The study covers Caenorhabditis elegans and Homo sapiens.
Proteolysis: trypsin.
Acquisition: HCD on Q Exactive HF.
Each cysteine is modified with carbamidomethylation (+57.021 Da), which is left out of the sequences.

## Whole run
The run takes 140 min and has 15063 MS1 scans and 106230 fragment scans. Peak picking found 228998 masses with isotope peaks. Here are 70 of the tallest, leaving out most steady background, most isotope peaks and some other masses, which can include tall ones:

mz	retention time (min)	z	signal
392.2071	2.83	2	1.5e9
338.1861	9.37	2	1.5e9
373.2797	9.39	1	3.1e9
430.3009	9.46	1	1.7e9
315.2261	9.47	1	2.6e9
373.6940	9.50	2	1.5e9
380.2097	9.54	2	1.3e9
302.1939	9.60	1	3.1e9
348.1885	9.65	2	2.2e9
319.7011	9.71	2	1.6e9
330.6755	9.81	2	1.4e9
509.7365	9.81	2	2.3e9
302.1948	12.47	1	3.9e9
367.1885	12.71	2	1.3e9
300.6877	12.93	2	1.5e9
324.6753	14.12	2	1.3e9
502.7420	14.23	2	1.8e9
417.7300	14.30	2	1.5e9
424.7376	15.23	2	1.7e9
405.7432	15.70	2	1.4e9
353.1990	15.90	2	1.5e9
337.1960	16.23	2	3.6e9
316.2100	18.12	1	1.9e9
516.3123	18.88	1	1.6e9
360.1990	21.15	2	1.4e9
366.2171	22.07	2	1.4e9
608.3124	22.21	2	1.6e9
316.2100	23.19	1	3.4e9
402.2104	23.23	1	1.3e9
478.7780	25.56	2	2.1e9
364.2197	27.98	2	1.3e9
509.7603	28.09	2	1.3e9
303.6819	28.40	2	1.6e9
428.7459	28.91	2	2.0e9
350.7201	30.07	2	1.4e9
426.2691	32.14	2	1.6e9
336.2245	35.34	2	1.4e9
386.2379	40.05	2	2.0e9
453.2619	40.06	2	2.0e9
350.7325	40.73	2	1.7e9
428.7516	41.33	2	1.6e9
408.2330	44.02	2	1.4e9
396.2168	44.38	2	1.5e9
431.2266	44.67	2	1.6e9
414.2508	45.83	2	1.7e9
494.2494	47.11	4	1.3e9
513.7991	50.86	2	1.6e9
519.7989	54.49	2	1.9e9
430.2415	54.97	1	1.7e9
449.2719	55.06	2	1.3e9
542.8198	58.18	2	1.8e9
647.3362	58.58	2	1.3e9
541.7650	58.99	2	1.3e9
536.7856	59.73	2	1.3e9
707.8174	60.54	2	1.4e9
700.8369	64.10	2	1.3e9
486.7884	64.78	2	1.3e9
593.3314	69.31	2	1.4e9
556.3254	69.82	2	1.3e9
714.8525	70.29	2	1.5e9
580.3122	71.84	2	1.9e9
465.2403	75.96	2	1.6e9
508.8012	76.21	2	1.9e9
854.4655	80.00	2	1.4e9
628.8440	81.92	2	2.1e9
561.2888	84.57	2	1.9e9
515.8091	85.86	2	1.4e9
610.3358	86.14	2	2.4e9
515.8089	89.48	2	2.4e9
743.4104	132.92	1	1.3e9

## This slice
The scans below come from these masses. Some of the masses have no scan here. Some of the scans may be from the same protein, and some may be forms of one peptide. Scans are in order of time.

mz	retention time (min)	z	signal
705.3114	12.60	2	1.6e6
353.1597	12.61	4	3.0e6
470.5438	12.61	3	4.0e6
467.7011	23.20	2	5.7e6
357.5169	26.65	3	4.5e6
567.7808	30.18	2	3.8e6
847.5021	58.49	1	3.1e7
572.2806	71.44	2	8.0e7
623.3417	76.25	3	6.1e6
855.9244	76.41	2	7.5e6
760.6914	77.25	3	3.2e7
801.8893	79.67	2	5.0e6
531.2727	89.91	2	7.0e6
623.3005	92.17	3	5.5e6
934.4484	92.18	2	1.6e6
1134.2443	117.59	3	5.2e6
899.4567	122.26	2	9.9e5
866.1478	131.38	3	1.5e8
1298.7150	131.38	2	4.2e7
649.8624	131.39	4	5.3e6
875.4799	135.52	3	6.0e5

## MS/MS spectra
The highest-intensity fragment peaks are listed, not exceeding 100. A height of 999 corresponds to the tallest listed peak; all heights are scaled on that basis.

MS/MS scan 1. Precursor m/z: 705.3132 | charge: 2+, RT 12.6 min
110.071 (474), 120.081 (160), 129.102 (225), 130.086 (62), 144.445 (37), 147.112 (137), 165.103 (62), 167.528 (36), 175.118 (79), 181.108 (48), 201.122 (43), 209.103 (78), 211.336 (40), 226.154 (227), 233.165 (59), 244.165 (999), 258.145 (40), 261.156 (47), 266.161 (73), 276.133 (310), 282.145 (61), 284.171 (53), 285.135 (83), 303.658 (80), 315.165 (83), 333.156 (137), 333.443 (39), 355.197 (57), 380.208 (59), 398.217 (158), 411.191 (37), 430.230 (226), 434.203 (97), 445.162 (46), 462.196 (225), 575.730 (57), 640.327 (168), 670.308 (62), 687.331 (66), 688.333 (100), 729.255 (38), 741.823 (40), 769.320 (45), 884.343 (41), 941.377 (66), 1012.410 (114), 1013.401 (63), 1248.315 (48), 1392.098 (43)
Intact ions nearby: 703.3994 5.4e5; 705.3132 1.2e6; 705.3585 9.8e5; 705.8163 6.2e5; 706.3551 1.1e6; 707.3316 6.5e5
Fragment ions:
147.112	y1 +K
284.171	y2 +H
769.320	y6
884.343	y7 +D
941.377	y8 +G
1012.410	y9 +A
261.156	b2 +IF
398.217	b3 +H
129.102	y1-H2O
130.086	y1-NH3
266.161	y2-H2O
380.208	b3-H2O
233.165	a2
110.071	imm(H)
120.081	imm(F)
Top candidate: IFHAGDCGMHHK
Assignment confidence: secure, 99%

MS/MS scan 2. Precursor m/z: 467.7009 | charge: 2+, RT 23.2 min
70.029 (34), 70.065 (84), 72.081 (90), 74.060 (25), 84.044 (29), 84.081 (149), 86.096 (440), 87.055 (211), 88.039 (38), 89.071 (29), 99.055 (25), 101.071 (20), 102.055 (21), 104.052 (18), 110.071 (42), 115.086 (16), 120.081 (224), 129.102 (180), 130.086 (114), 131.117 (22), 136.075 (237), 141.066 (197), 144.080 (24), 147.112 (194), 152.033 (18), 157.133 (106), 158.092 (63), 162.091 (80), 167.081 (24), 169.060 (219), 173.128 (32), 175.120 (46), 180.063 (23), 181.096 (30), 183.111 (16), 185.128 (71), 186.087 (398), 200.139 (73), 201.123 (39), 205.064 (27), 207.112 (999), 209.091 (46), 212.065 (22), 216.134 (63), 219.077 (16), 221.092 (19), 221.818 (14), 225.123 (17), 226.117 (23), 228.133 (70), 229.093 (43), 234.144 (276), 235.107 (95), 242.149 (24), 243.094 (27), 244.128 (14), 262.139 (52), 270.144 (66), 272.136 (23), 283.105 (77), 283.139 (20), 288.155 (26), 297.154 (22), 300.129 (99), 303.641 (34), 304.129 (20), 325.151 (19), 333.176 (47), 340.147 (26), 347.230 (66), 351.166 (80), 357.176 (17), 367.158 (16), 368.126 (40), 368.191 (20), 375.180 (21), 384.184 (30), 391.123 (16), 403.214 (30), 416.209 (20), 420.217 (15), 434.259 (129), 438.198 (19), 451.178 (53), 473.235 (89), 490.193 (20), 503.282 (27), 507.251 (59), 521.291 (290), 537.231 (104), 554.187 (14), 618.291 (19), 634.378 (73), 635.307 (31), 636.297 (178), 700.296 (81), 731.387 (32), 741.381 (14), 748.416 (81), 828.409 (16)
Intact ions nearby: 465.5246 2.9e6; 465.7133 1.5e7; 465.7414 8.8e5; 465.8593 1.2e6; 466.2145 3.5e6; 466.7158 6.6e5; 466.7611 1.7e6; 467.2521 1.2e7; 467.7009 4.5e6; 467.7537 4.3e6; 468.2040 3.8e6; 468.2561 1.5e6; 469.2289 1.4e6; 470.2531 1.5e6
Fragment ions:
147.112	y1 +K
262.139	y2 +D
333.176	y3 +A
537.231	y5 +GM(ox)
700.296	y6 +Y
235.107	b2 +SF
129.102	y1-H2O
130.086	y1-NH3
244.128	y2-H2O
473.235	y5-CH4SO
636.297	y6-CH4SO
207.112	a2
368.126	int(YGM(ox))
84.081	imm(K-NH3)
88.039	imm(D)
104.052	imm(M)
120.081	imm(F)
136.075	imm(Y)
Top candidate: SFYGM(ox)ADK
Assignment confidence: secure, 99%
Probably co-isolated: ANNLSSLSK, charge 2, m/z 467.25; its peaks: b2 186.087, y2 234.144, b3 300.129, y3 347.230, y4 434.259, y5 521.291, y6 634.378, y7 748.416

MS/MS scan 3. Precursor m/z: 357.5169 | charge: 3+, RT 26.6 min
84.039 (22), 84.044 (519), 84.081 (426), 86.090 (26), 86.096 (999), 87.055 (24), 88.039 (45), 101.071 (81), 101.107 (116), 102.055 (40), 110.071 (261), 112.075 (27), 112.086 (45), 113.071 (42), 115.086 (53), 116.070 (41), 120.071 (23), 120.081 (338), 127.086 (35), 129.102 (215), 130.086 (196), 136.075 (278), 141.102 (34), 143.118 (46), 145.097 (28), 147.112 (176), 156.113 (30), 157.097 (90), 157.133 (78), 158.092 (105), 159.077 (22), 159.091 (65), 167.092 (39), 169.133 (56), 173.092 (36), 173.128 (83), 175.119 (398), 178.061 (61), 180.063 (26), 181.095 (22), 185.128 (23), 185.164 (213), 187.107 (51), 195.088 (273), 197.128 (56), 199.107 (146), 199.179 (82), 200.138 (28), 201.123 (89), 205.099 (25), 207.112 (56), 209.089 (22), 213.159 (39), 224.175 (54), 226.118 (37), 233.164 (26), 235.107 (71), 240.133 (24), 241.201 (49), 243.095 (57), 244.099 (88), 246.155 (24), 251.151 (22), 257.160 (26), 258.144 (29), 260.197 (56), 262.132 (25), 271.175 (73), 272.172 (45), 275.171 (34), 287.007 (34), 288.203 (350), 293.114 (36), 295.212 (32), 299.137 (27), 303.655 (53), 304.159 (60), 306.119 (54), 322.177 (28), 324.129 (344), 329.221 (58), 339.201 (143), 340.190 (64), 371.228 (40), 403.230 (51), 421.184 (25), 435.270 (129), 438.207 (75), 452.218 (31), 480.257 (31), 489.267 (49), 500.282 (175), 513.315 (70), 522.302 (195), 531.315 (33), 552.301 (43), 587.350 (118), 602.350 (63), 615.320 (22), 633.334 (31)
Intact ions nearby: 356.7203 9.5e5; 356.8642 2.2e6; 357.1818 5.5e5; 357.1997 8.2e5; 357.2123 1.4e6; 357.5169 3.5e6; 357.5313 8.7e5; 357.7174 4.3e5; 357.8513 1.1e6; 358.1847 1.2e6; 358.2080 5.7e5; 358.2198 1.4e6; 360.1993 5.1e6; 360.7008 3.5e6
Fragment ions:
175.119	y1 +R
288.203	y2 +I
435.270	y3 +F
522.302	y4 +S
195.088	b2 +GH
324.129	b3 +E
421.184	b4 +P
158.092	y1-NH3
271.175	y2-NH3
633.334	y5-NH3
306.119	b3-H2O
167.092	a2
84.044	imm(E-H2O)
86.096	imm(L/I)
101.071	imm(Q)
102.055	imm(E)
110.071	imm(H)
112.086	imm(R-NH3)
120.081	imm(F)
Top candidate: GHEPQSFIR
Assignment confidence: secure, 99%

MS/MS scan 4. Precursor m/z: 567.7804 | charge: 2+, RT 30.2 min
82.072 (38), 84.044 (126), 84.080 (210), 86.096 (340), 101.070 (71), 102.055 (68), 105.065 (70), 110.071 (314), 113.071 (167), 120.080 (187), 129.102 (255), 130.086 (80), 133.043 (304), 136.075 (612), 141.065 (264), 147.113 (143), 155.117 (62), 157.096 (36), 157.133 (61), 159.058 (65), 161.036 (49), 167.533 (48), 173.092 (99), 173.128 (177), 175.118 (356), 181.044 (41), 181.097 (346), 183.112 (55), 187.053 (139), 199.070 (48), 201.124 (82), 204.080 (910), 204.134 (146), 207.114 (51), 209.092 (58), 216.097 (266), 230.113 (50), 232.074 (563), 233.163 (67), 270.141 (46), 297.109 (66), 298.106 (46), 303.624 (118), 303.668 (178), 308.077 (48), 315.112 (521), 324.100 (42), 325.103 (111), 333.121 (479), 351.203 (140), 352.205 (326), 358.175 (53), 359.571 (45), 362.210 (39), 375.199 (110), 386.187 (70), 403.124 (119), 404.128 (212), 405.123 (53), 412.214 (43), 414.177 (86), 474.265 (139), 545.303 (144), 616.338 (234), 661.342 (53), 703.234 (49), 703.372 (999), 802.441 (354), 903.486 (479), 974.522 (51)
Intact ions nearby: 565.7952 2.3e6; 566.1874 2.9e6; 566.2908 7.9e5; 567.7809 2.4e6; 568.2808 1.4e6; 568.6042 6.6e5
Fragment ions:
175.118	y1 +R
375.199	y3 +AE
474.265	y4 +V
545.303	y5 +A
616.338	y6 +A
703.372	y7 +S
802.441	y8 +V
903.486	y9 +T
974.522	y10 +A
232.074	b2 +CA
333.121	b3 +T
358.175	y3-NH3
315.112	b3-H2O
414.177	b4-H2O
133.043	a1
204.080	a2
173.092	int(AT)
173.128	int(TV-CO)
183.112	int(TV-H2O)
201.124	int(TV)
230.113	int(SAA)
84.044	imm(E-H2O)
102.055	imm(E)
Top candidate: CATVSAAVAER
Assignment confidence: secure, 99%

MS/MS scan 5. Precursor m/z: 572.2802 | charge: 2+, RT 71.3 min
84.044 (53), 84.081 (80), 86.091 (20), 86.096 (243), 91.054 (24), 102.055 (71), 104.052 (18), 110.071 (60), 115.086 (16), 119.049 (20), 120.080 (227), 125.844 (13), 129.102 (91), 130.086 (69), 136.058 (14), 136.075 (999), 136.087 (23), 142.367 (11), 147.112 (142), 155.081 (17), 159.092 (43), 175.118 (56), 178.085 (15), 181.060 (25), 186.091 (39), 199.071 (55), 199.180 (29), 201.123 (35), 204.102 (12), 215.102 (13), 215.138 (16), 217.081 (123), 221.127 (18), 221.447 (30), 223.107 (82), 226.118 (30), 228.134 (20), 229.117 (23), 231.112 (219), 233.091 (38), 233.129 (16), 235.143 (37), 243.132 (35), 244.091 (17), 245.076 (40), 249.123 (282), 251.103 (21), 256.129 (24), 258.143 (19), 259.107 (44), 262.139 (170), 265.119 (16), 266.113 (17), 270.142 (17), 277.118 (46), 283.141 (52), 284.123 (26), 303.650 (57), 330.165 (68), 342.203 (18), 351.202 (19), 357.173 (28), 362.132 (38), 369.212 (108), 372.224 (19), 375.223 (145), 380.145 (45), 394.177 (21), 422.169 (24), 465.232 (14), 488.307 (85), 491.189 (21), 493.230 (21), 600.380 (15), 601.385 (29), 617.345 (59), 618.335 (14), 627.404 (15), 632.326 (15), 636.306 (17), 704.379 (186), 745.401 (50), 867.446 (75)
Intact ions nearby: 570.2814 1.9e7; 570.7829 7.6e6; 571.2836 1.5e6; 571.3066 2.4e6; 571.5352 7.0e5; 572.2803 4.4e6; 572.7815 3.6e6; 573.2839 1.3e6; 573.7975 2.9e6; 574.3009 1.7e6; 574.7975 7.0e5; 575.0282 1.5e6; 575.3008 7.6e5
Fragment ions:
147.112	y1 +K
262.139	y2 +D
375.223	y3 +L
488.307	y4 +I
617.345	y5 +E
704.379	y6 +S
867.446	y7 +Y
277.118	b2 +EF
129.102	y1-H2O
130.086	y1-NH3
259.107	b2-H2O
422.169	b3-H2O
102.055	a1
249.123	a2
199.071	int(SE-H2O)
201.123	int(LD-CO)
215.138	int(EI-CO)
217.081	int(SE)
223.107	int(YS-CO)
229.117	int(LD)
233.091	int(YS-H2O)
243.132	int(EI)
251.103	int(YS)
330.165	int(SEI)
342.203	int(ILD)
362.132	int(YSE-H2O)
380.145	int(YSE)
493.230	int(YSEI)
84.044	imm(E-H2O)
84.081	imm(K-NH3)
86.096	imm(L/I)
120.080	imm(F)
136.075	imm(Y)
Top candidate: EFYSEILDK
Assignment confidence: secure, 99%

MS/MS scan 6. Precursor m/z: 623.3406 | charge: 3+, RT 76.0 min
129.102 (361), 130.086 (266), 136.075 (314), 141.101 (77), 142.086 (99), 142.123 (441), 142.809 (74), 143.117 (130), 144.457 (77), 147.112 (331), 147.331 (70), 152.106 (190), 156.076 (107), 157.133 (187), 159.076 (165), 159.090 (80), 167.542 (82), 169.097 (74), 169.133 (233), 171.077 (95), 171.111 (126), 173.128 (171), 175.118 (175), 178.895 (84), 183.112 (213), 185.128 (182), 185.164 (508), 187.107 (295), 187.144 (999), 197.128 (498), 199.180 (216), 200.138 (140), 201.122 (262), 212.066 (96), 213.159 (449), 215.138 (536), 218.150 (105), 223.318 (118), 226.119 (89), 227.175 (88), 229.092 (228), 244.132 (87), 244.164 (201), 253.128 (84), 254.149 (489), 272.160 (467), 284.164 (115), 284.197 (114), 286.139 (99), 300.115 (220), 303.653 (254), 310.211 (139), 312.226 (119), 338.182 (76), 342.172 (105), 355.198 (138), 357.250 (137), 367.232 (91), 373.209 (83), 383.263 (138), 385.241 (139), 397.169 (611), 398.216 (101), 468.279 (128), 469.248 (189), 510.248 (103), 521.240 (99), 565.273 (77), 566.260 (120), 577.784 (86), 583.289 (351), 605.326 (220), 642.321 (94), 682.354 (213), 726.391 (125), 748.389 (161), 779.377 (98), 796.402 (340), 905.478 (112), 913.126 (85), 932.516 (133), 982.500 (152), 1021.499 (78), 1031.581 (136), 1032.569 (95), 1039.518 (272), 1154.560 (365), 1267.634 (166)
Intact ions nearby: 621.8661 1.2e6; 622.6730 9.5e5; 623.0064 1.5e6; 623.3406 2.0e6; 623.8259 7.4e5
Fragment ions: none
Top candidate: no peptide assigned

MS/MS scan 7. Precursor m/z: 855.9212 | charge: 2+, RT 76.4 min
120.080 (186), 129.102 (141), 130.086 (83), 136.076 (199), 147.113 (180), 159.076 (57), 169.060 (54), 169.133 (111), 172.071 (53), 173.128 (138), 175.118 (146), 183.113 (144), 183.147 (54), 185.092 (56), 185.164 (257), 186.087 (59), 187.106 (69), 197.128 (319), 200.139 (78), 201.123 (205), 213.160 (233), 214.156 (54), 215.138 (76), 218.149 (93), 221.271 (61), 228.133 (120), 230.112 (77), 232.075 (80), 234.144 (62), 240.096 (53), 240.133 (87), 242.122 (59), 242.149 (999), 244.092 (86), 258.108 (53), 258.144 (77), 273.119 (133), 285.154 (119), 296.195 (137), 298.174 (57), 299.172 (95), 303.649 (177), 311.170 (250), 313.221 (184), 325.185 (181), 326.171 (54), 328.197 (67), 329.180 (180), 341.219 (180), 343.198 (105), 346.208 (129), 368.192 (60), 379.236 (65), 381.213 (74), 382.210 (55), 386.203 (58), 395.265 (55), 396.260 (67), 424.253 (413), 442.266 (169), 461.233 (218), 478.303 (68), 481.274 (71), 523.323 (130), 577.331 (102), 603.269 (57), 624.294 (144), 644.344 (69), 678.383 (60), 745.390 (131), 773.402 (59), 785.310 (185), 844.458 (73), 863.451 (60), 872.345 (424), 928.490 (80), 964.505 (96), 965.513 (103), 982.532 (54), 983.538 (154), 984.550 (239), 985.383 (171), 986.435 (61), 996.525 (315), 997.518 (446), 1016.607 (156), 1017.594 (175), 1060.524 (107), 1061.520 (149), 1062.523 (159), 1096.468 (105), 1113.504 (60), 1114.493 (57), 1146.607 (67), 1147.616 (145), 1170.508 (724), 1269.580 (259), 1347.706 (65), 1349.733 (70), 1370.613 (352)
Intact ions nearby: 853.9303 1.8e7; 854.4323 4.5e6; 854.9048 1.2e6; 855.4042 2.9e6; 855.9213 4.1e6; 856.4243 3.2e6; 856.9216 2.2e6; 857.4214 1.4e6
Fragment ions: none
Top candidate: no peptide assigned

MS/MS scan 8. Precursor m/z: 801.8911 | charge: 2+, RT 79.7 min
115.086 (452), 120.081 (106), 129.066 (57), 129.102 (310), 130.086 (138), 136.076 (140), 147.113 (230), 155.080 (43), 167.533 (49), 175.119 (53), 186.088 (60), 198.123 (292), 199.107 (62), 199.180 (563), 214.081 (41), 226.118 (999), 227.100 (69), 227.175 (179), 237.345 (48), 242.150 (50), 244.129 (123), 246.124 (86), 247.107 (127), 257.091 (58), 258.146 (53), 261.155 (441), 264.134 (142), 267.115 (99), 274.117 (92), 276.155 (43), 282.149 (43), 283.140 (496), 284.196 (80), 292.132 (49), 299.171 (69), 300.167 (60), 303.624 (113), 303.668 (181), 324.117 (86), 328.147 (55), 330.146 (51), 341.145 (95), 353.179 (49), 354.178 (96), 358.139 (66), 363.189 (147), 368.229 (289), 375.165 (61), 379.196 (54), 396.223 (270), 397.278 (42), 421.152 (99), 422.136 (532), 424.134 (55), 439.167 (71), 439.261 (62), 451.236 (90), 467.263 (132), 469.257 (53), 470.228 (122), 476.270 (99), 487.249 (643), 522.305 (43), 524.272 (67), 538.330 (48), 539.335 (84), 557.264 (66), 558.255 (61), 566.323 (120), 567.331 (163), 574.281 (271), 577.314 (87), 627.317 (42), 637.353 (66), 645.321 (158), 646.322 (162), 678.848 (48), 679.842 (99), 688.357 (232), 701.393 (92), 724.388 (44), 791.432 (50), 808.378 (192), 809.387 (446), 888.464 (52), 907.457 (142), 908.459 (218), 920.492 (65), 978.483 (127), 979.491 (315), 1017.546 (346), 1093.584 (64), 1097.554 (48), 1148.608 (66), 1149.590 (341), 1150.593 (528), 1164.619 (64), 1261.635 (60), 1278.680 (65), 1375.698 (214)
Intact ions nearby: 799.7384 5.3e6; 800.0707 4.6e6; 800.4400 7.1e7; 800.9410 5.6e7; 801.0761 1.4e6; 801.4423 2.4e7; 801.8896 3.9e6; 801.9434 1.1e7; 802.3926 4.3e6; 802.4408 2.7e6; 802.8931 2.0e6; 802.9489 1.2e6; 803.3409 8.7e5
Fragment ions:
147.113	y1 +K
276.155	y2 +E
363.189	y3 +S
476.270	y4 +I
577.314	y5 +T
396.223	y7 2+ +TL
920.492	y8 +E
1017.546	y9 +P
1164.619	y10 +F
292.132	b2 +QY
439.167	b3 +M(ox)
129.102	y1-H2O
130.086	y1-NH3
258.146	y2-H2O
274.117	b2-H2O
375.165	b3-CH4SO
421.152	b3-H2O
422.136	b3-NH3
264.134	a2
120.081	imm(F)
136.076	imm(Y)
Top candidate: QYM(ox)FPETLTISEK
Assignment confidence: secure, 99%
Probably co-isolated: LLPQGLAVYASPENK, charge 2, m/z 800.44; its peaks: b2 227.175, y2 261.155, y4 487.249, y5 574.281, y6 645.321, y7 808.378, y8 907.457, y9 978.483

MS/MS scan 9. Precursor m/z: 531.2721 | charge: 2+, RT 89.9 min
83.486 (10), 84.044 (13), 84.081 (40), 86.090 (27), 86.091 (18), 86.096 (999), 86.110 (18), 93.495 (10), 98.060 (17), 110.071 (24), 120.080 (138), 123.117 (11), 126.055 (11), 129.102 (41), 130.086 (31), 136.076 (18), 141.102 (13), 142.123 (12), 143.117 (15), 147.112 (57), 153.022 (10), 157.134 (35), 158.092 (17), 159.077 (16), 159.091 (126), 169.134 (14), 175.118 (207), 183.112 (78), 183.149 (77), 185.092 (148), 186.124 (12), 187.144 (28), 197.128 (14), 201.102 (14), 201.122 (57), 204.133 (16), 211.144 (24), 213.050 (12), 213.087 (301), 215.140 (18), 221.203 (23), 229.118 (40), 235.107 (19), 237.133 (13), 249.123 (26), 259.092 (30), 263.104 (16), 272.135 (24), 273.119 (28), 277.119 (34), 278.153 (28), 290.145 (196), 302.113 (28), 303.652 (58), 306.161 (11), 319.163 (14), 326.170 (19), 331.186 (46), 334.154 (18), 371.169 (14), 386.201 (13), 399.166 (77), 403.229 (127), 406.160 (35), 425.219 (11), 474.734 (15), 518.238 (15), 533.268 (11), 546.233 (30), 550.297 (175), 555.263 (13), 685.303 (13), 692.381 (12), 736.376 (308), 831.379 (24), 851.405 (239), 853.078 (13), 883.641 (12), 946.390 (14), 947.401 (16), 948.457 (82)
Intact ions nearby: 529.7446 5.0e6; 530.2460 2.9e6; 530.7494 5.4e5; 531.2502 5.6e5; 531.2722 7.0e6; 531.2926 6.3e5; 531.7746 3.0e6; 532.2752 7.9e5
Fragment ions:
175.118	y1 +R
290.145	y2 +N(deam)
403.229	y3 +L
550.297	y4 +F
736.376	y5 +W
851.405	y6 +D
948.457	y7 +P
474.734	y7 2+
211.144	b2 +IP
326.170	b3 +D
158.092	y1-NH3
272.135	y2-H2O
273.119	y2-NH3
386.201	y3-NH3
533.268	y4-NH3
183.149	a2
185.092	int(PD-CO)
201.122	int(LN(deam)-CO)
213.087	int(PD)
229.118	int(LN(deam))
302.113	int(DW)
306.161	int(WF-CO)
334.154	int(WF)
399.166	int(PDW)
546.233	int(PDWF)
86.096	imm(L/I)
120.080	imm(F)
159.091	imm(W)
Top candidate: IPDWFLN(deam)R
Assignment confidence: secure, 99%

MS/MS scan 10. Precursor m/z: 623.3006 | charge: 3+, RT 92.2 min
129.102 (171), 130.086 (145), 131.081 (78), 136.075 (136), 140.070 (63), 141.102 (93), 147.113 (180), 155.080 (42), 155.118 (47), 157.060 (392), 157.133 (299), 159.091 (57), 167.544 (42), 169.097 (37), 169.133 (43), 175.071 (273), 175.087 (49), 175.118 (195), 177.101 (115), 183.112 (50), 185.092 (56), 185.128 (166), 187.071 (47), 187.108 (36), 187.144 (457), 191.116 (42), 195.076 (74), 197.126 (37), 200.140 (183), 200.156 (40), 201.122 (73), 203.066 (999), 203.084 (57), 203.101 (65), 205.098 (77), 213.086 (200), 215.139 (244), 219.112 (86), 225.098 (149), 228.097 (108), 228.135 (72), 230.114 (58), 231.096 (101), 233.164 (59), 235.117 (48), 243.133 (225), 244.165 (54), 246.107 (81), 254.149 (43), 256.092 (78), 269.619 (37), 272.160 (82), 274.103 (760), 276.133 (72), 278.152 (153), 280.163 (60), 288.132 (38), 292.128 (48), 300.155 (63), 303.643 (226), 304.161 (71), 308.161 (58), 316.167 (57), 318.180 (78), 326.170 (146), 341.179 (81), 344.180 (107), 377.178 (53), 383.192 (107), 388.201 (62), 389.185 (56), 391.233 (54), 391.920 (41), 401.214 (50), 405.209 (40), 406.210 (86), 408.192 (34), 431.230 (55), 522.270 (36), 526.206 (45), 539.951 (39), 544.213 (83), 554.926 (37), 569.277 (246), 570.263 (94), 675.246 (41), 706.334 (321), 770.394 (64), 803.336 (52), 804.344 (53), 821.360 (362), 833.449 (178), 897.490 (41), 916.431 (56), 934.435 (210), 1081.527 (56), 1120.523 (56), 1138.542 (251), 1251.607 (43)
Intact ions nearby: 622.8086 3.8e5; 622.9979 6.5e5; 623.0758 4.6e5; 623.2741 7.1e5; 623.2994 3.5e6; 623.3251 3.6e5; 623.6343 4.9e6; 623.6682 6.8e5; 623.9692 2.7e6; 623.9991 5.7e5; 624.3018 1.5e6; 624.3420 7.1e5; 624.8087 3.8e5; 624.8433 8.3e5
Fragment ions:
147.113	y1 +K
278.152	y2 +M
406.210	y3 +Q
569.277	y4 +Y
706.334	y5 +H
821.360	y6 +N(deam)
1081.527	y8 +FL
1138.542	y9 +G
1251.607	y10 +L
203.066	b2 +SD
274.103	b3 +A
934.435	b9
129.102	y1-H2O
130.086	y1-NH3
388.201	y3-H2O
389.185	y3-NH3
804.344	y6-NH3
256.092	b3-H2O
916.431	b9-H2O
175.071	a2
246.107	a3
254.149	int(TLG-H2O)
272.160	int(TLG)
300.155	int(DAL)
318.180	int(LGF)
326.170	int(LET-H2O)
344.180	int(LET)
544.213	int(N(deam)HYQ)
136.075	imm(Y)
Top candidate: SDALETLGFLN(deam)HYQMK
Assignment confidence: secure, 99%

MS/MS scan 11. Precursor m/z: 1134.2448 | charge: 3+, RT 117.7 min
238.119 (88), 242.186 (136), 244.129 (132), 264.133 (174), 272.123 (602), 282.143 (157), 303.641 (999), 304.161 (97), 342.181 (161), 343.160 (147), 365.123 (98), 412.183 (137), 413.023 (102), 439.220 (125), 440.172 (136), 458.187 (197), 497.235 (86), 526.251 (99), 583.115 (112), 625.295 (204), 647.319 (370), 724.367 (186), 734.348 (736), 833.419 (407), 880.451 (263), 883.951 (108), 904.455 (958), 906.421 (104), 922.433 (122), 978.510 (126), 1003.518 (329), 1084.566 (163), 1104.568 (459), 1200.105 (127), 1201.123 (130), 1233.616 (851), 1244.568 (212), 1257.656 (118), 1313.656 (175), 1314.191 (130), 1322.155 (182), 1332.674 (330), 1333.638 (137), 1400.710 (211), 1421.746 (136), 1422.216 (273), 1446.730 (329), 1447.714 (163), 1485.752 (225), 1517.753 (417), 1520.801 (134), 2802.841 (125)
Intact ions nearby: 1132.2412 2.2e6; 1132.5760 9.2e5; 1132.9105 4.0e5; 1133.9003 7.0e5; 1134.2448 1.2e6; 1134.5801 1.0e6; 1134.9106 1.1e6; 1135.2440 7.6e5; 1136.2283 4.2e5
Fragment ions: none
Top candidate: unassigned

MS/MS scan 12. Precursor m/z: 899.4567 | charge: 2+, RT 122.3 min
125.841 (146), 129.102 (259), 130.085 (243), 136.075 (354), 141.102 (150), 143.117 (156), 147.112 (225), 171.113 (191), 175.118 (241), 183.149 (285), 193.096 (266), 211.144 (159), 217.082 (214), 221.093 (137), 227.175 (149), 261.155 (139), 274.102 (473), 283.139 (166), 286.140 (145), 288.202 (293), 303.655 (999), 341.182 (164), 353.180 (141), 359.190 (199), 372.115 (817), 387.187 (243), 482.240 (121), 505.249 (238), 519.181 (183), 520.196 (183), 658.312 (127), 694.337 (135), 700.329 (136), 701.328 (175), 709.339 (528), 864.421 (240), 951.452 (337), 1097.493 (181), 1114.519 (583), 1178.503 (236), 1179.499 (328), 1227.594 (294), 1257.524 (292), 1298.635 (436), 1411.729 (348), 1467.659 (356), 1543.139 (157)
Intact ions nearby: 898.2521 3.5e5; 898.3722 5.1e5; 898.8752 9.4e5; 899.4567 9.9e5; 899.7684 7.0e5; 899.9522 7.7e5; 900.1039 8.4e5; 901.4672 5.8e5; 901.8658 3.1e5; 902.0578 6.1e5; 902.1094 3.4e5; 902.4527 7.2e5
Fragment ions: none
Top candidate: not identified

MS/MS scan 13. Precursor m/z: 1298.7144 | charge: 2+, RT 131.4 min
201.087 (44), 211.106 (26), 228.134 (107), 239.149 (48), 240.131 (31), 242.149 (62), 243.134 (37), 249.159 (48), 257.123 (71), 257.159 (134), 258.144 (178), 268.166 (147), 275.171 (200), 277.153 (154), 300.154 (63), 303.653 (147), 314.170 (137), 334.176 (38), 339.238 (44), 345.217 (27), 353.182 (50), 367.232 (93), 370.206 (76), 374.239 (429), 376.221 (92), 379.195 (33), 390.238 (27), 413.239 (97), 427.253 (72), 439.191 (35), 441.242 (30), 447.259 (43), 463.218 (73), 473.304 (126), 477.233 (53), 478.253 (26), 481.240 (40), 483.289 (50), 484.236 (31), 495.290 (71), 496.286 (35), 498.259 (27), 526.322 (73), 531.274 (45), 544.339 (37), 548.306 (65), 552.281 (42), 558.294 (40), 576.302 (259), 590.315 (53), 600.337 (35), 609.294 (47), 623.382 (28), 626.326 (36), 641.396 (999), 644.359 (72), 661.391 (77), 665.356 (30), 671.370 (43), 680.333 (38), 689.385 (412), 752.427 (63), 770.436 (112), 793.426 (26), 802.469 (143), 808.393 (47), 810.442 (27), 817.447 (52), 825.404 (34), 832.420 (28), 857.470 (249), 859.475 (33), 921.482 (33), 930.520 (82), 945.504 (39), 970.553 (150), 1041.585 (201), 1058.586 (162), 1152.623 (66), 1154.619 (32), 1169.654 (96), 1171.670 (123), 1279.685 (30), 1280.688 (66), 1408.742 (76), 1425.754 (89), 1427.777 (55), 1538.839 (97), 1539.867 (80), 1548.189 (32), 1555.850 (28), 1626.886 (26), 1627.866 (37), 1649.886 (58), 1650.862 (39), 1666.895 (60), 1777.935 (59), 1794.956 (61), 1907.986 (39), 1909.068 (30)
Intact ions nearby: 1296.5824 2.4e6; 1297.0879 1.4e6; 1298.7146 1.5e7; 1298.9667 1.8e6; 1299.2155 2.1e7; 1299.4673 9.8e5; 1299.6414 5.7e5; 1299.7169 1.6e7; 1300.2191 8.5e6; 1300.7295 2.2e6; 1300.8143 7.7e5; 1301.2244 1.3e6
Fragment ions:
275.171	y2 +QK
374.239	y3 +V
473.304	y4 +V
544.339	y5 +A
641.396	y6 +P
770.436	y7 +E
857.470	y8 +S
970.553	y9 +L
1041.585	y10 +A
1169.654	y11 +Q
1425.754	y13 +QQ
1538.839	y14 +L
1666.895	y15 +Q
1794.956	y16 +Q
277.153	b2 +IY
376.221	b3 +V
447.259	b4 +A
576.302	b5 +E
689.385	b6 +L
802.469	b7 +I
930.520	b8 +Q
1058.586	b9 +Q
1171.670	b10 +L
1427.777	b12 +QQ
1555.850	b13 +Q
1626.886	b14 +A
257.159	y2-H2O
258.144	y2-NH3
752.427	y7-H2O
1152.623	y11-NH3
1279.685	y12-H2O
1280.688	y12-NH3
1408.742	y13-NH3
1649.886	y15-NH3
1777.935	y16-NH3
558.294	b5-H2O
671.370	b6-H2O
249.159	a2
548.306	a5
661.391	a6
201.087	int(AE)
228.134	int(VQ)
242.149	int(IQ)
243.134	int(EL)
257.123	int(QQ)
268.166	int(PAV)
300.154	int(VAE)
314.170	int(AEL)
334.176	int(YVA)
367.232	int(PAVV)
370.206	int(IQQ)
413.239	int(VAEL)
427.253	int(AELI)
441.242	int(QQAL)
463.218	int(YVAE)
483.289	int(LIQQ)
495.290	int(PAVVQ)
Top candidate: IYVAELIQQLQQQALSEPAVVQK
Assignment confidence: secure, 99%

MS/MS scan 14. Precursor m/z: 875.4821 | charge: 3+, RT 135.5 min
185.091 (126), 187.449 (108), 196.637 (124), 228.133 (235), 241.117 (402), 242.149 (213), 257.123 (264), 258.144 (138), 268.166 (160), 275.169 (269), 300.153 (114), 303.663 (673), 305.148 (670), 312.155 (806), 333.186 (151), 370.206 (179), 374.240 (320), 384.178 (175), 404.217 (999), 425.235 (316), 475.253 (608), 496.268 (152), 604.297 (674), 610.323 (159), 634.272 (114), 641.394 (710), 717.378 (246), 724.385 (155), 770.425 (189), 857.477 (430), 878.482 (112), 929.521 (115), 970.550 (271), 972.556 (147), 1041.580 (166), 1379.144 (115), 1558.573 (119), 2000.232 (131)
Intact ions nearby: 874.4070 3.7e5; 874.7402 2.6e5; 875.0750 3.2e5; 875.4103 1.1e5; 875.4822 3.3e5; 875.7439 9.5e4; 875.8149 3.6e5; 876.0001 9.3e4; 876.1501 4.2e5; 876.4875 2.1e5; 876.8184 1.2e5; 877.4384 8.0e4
Relative to scan 13, the neutral mass is about 28.01 Da heavier. The peaks in common include that scan's y2, y3, y6, y8, y9 and y10. Shifted by that mass: scan 13's b5 to 604.297.
Fragment ions:
275.169	y2 +QK
374.240	y3 +V
641.394	y6 +PAV
857.477	y8 +SE
970.550	y9 +L
1041.580	y10 +A
305.148	b2 +(fo)-IY
404.217	b3 +V
475.253	b4 +A
604.297	b5 +E
717.378	b6 +L
258.144	y2-NH3
228.133	int(VQ)
242.149	int(IQ)
257.123	int(QQ)
268.166	int(PAV)
300.153	int(VAE)
370.206	int(IQQ)
Top candidate: (fo)-IYVAELIQQLQQQALSEPAVVQK
Assignment confidence: probable, 90%

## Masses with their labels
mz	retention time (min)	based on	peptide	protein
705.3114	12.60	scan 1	IFHAGDCGMHHK	MGAT2
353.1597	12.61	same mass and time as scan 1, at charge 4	IFHAGDCGMHHK	MGAT2
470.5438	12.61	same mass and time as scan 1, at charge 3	IFHAGDCGMHHK	MGAT2
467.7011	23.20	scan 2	SFYGM(ox)ADK	MGAT2
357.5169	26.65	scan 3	GHEPQSFIR	TSPYL1
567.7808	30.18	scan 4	CATVSAAVAER	TSPYL1
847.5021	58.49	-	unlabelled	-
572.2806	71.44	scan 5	EFYSEILDK	MRPL28
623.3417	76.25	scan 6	unlabelled	-
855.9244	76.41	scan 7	unlabelled	-
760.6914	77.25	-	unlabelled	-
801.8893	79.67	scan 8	QYM(ox)FPETLTISEK	MGAT2
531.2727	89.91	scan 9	IPDWFLN(deam)R	RPS18
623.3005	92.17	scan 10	SDALETLGFLN(deam)HYQMK	HNRNPL
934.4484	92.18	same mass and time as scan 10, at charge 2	SDALETLGFLN(deam)HYQMK	HNRNPL
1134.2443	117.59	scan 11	unlabelled	-
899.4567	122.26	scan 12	unlabelled	-
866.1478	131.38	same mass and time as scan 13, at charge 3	IYVAELIQQLQQQALSEPAVVQK	MRPL28
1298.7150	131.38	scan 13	IYVAELIQQLQQQALSEPAVVQK	MRPL28
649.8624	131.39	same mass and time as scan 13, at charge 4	IYVAELIQQLQQQALSEPAVVQK	MRPL28
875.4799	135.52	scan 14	(fo)-IYVAELIQQLQQQALSEPAVVQK	MRPL28

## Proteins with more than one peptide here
- Scans 1, 2 and 8: 3 peptides of Alpha-1,6-mannosyl-glycoprotein 2-beta-N-acetylglucosaminyltransferase (MGAT2, Q10469, Homo sapiens). These scans cover residues 299-306, 372-383 and 404-416 of its 447 residues.
- Scans 3 and 4: 2 peptides of Testis-specific Y-encoded-like protein 1 (TSPYL1, Q9H0U9, Homo sapiens). These scans cover residues 160-170 and 360-368 of its 437 residues.
- Scans 5, 13 and 14: 2 peptides of Large ribosomal subunit protein bL28m (MRPL28, Q13084, Homo sapiens). These scans cover residues 113-121 and 229-251 of its 256 residues.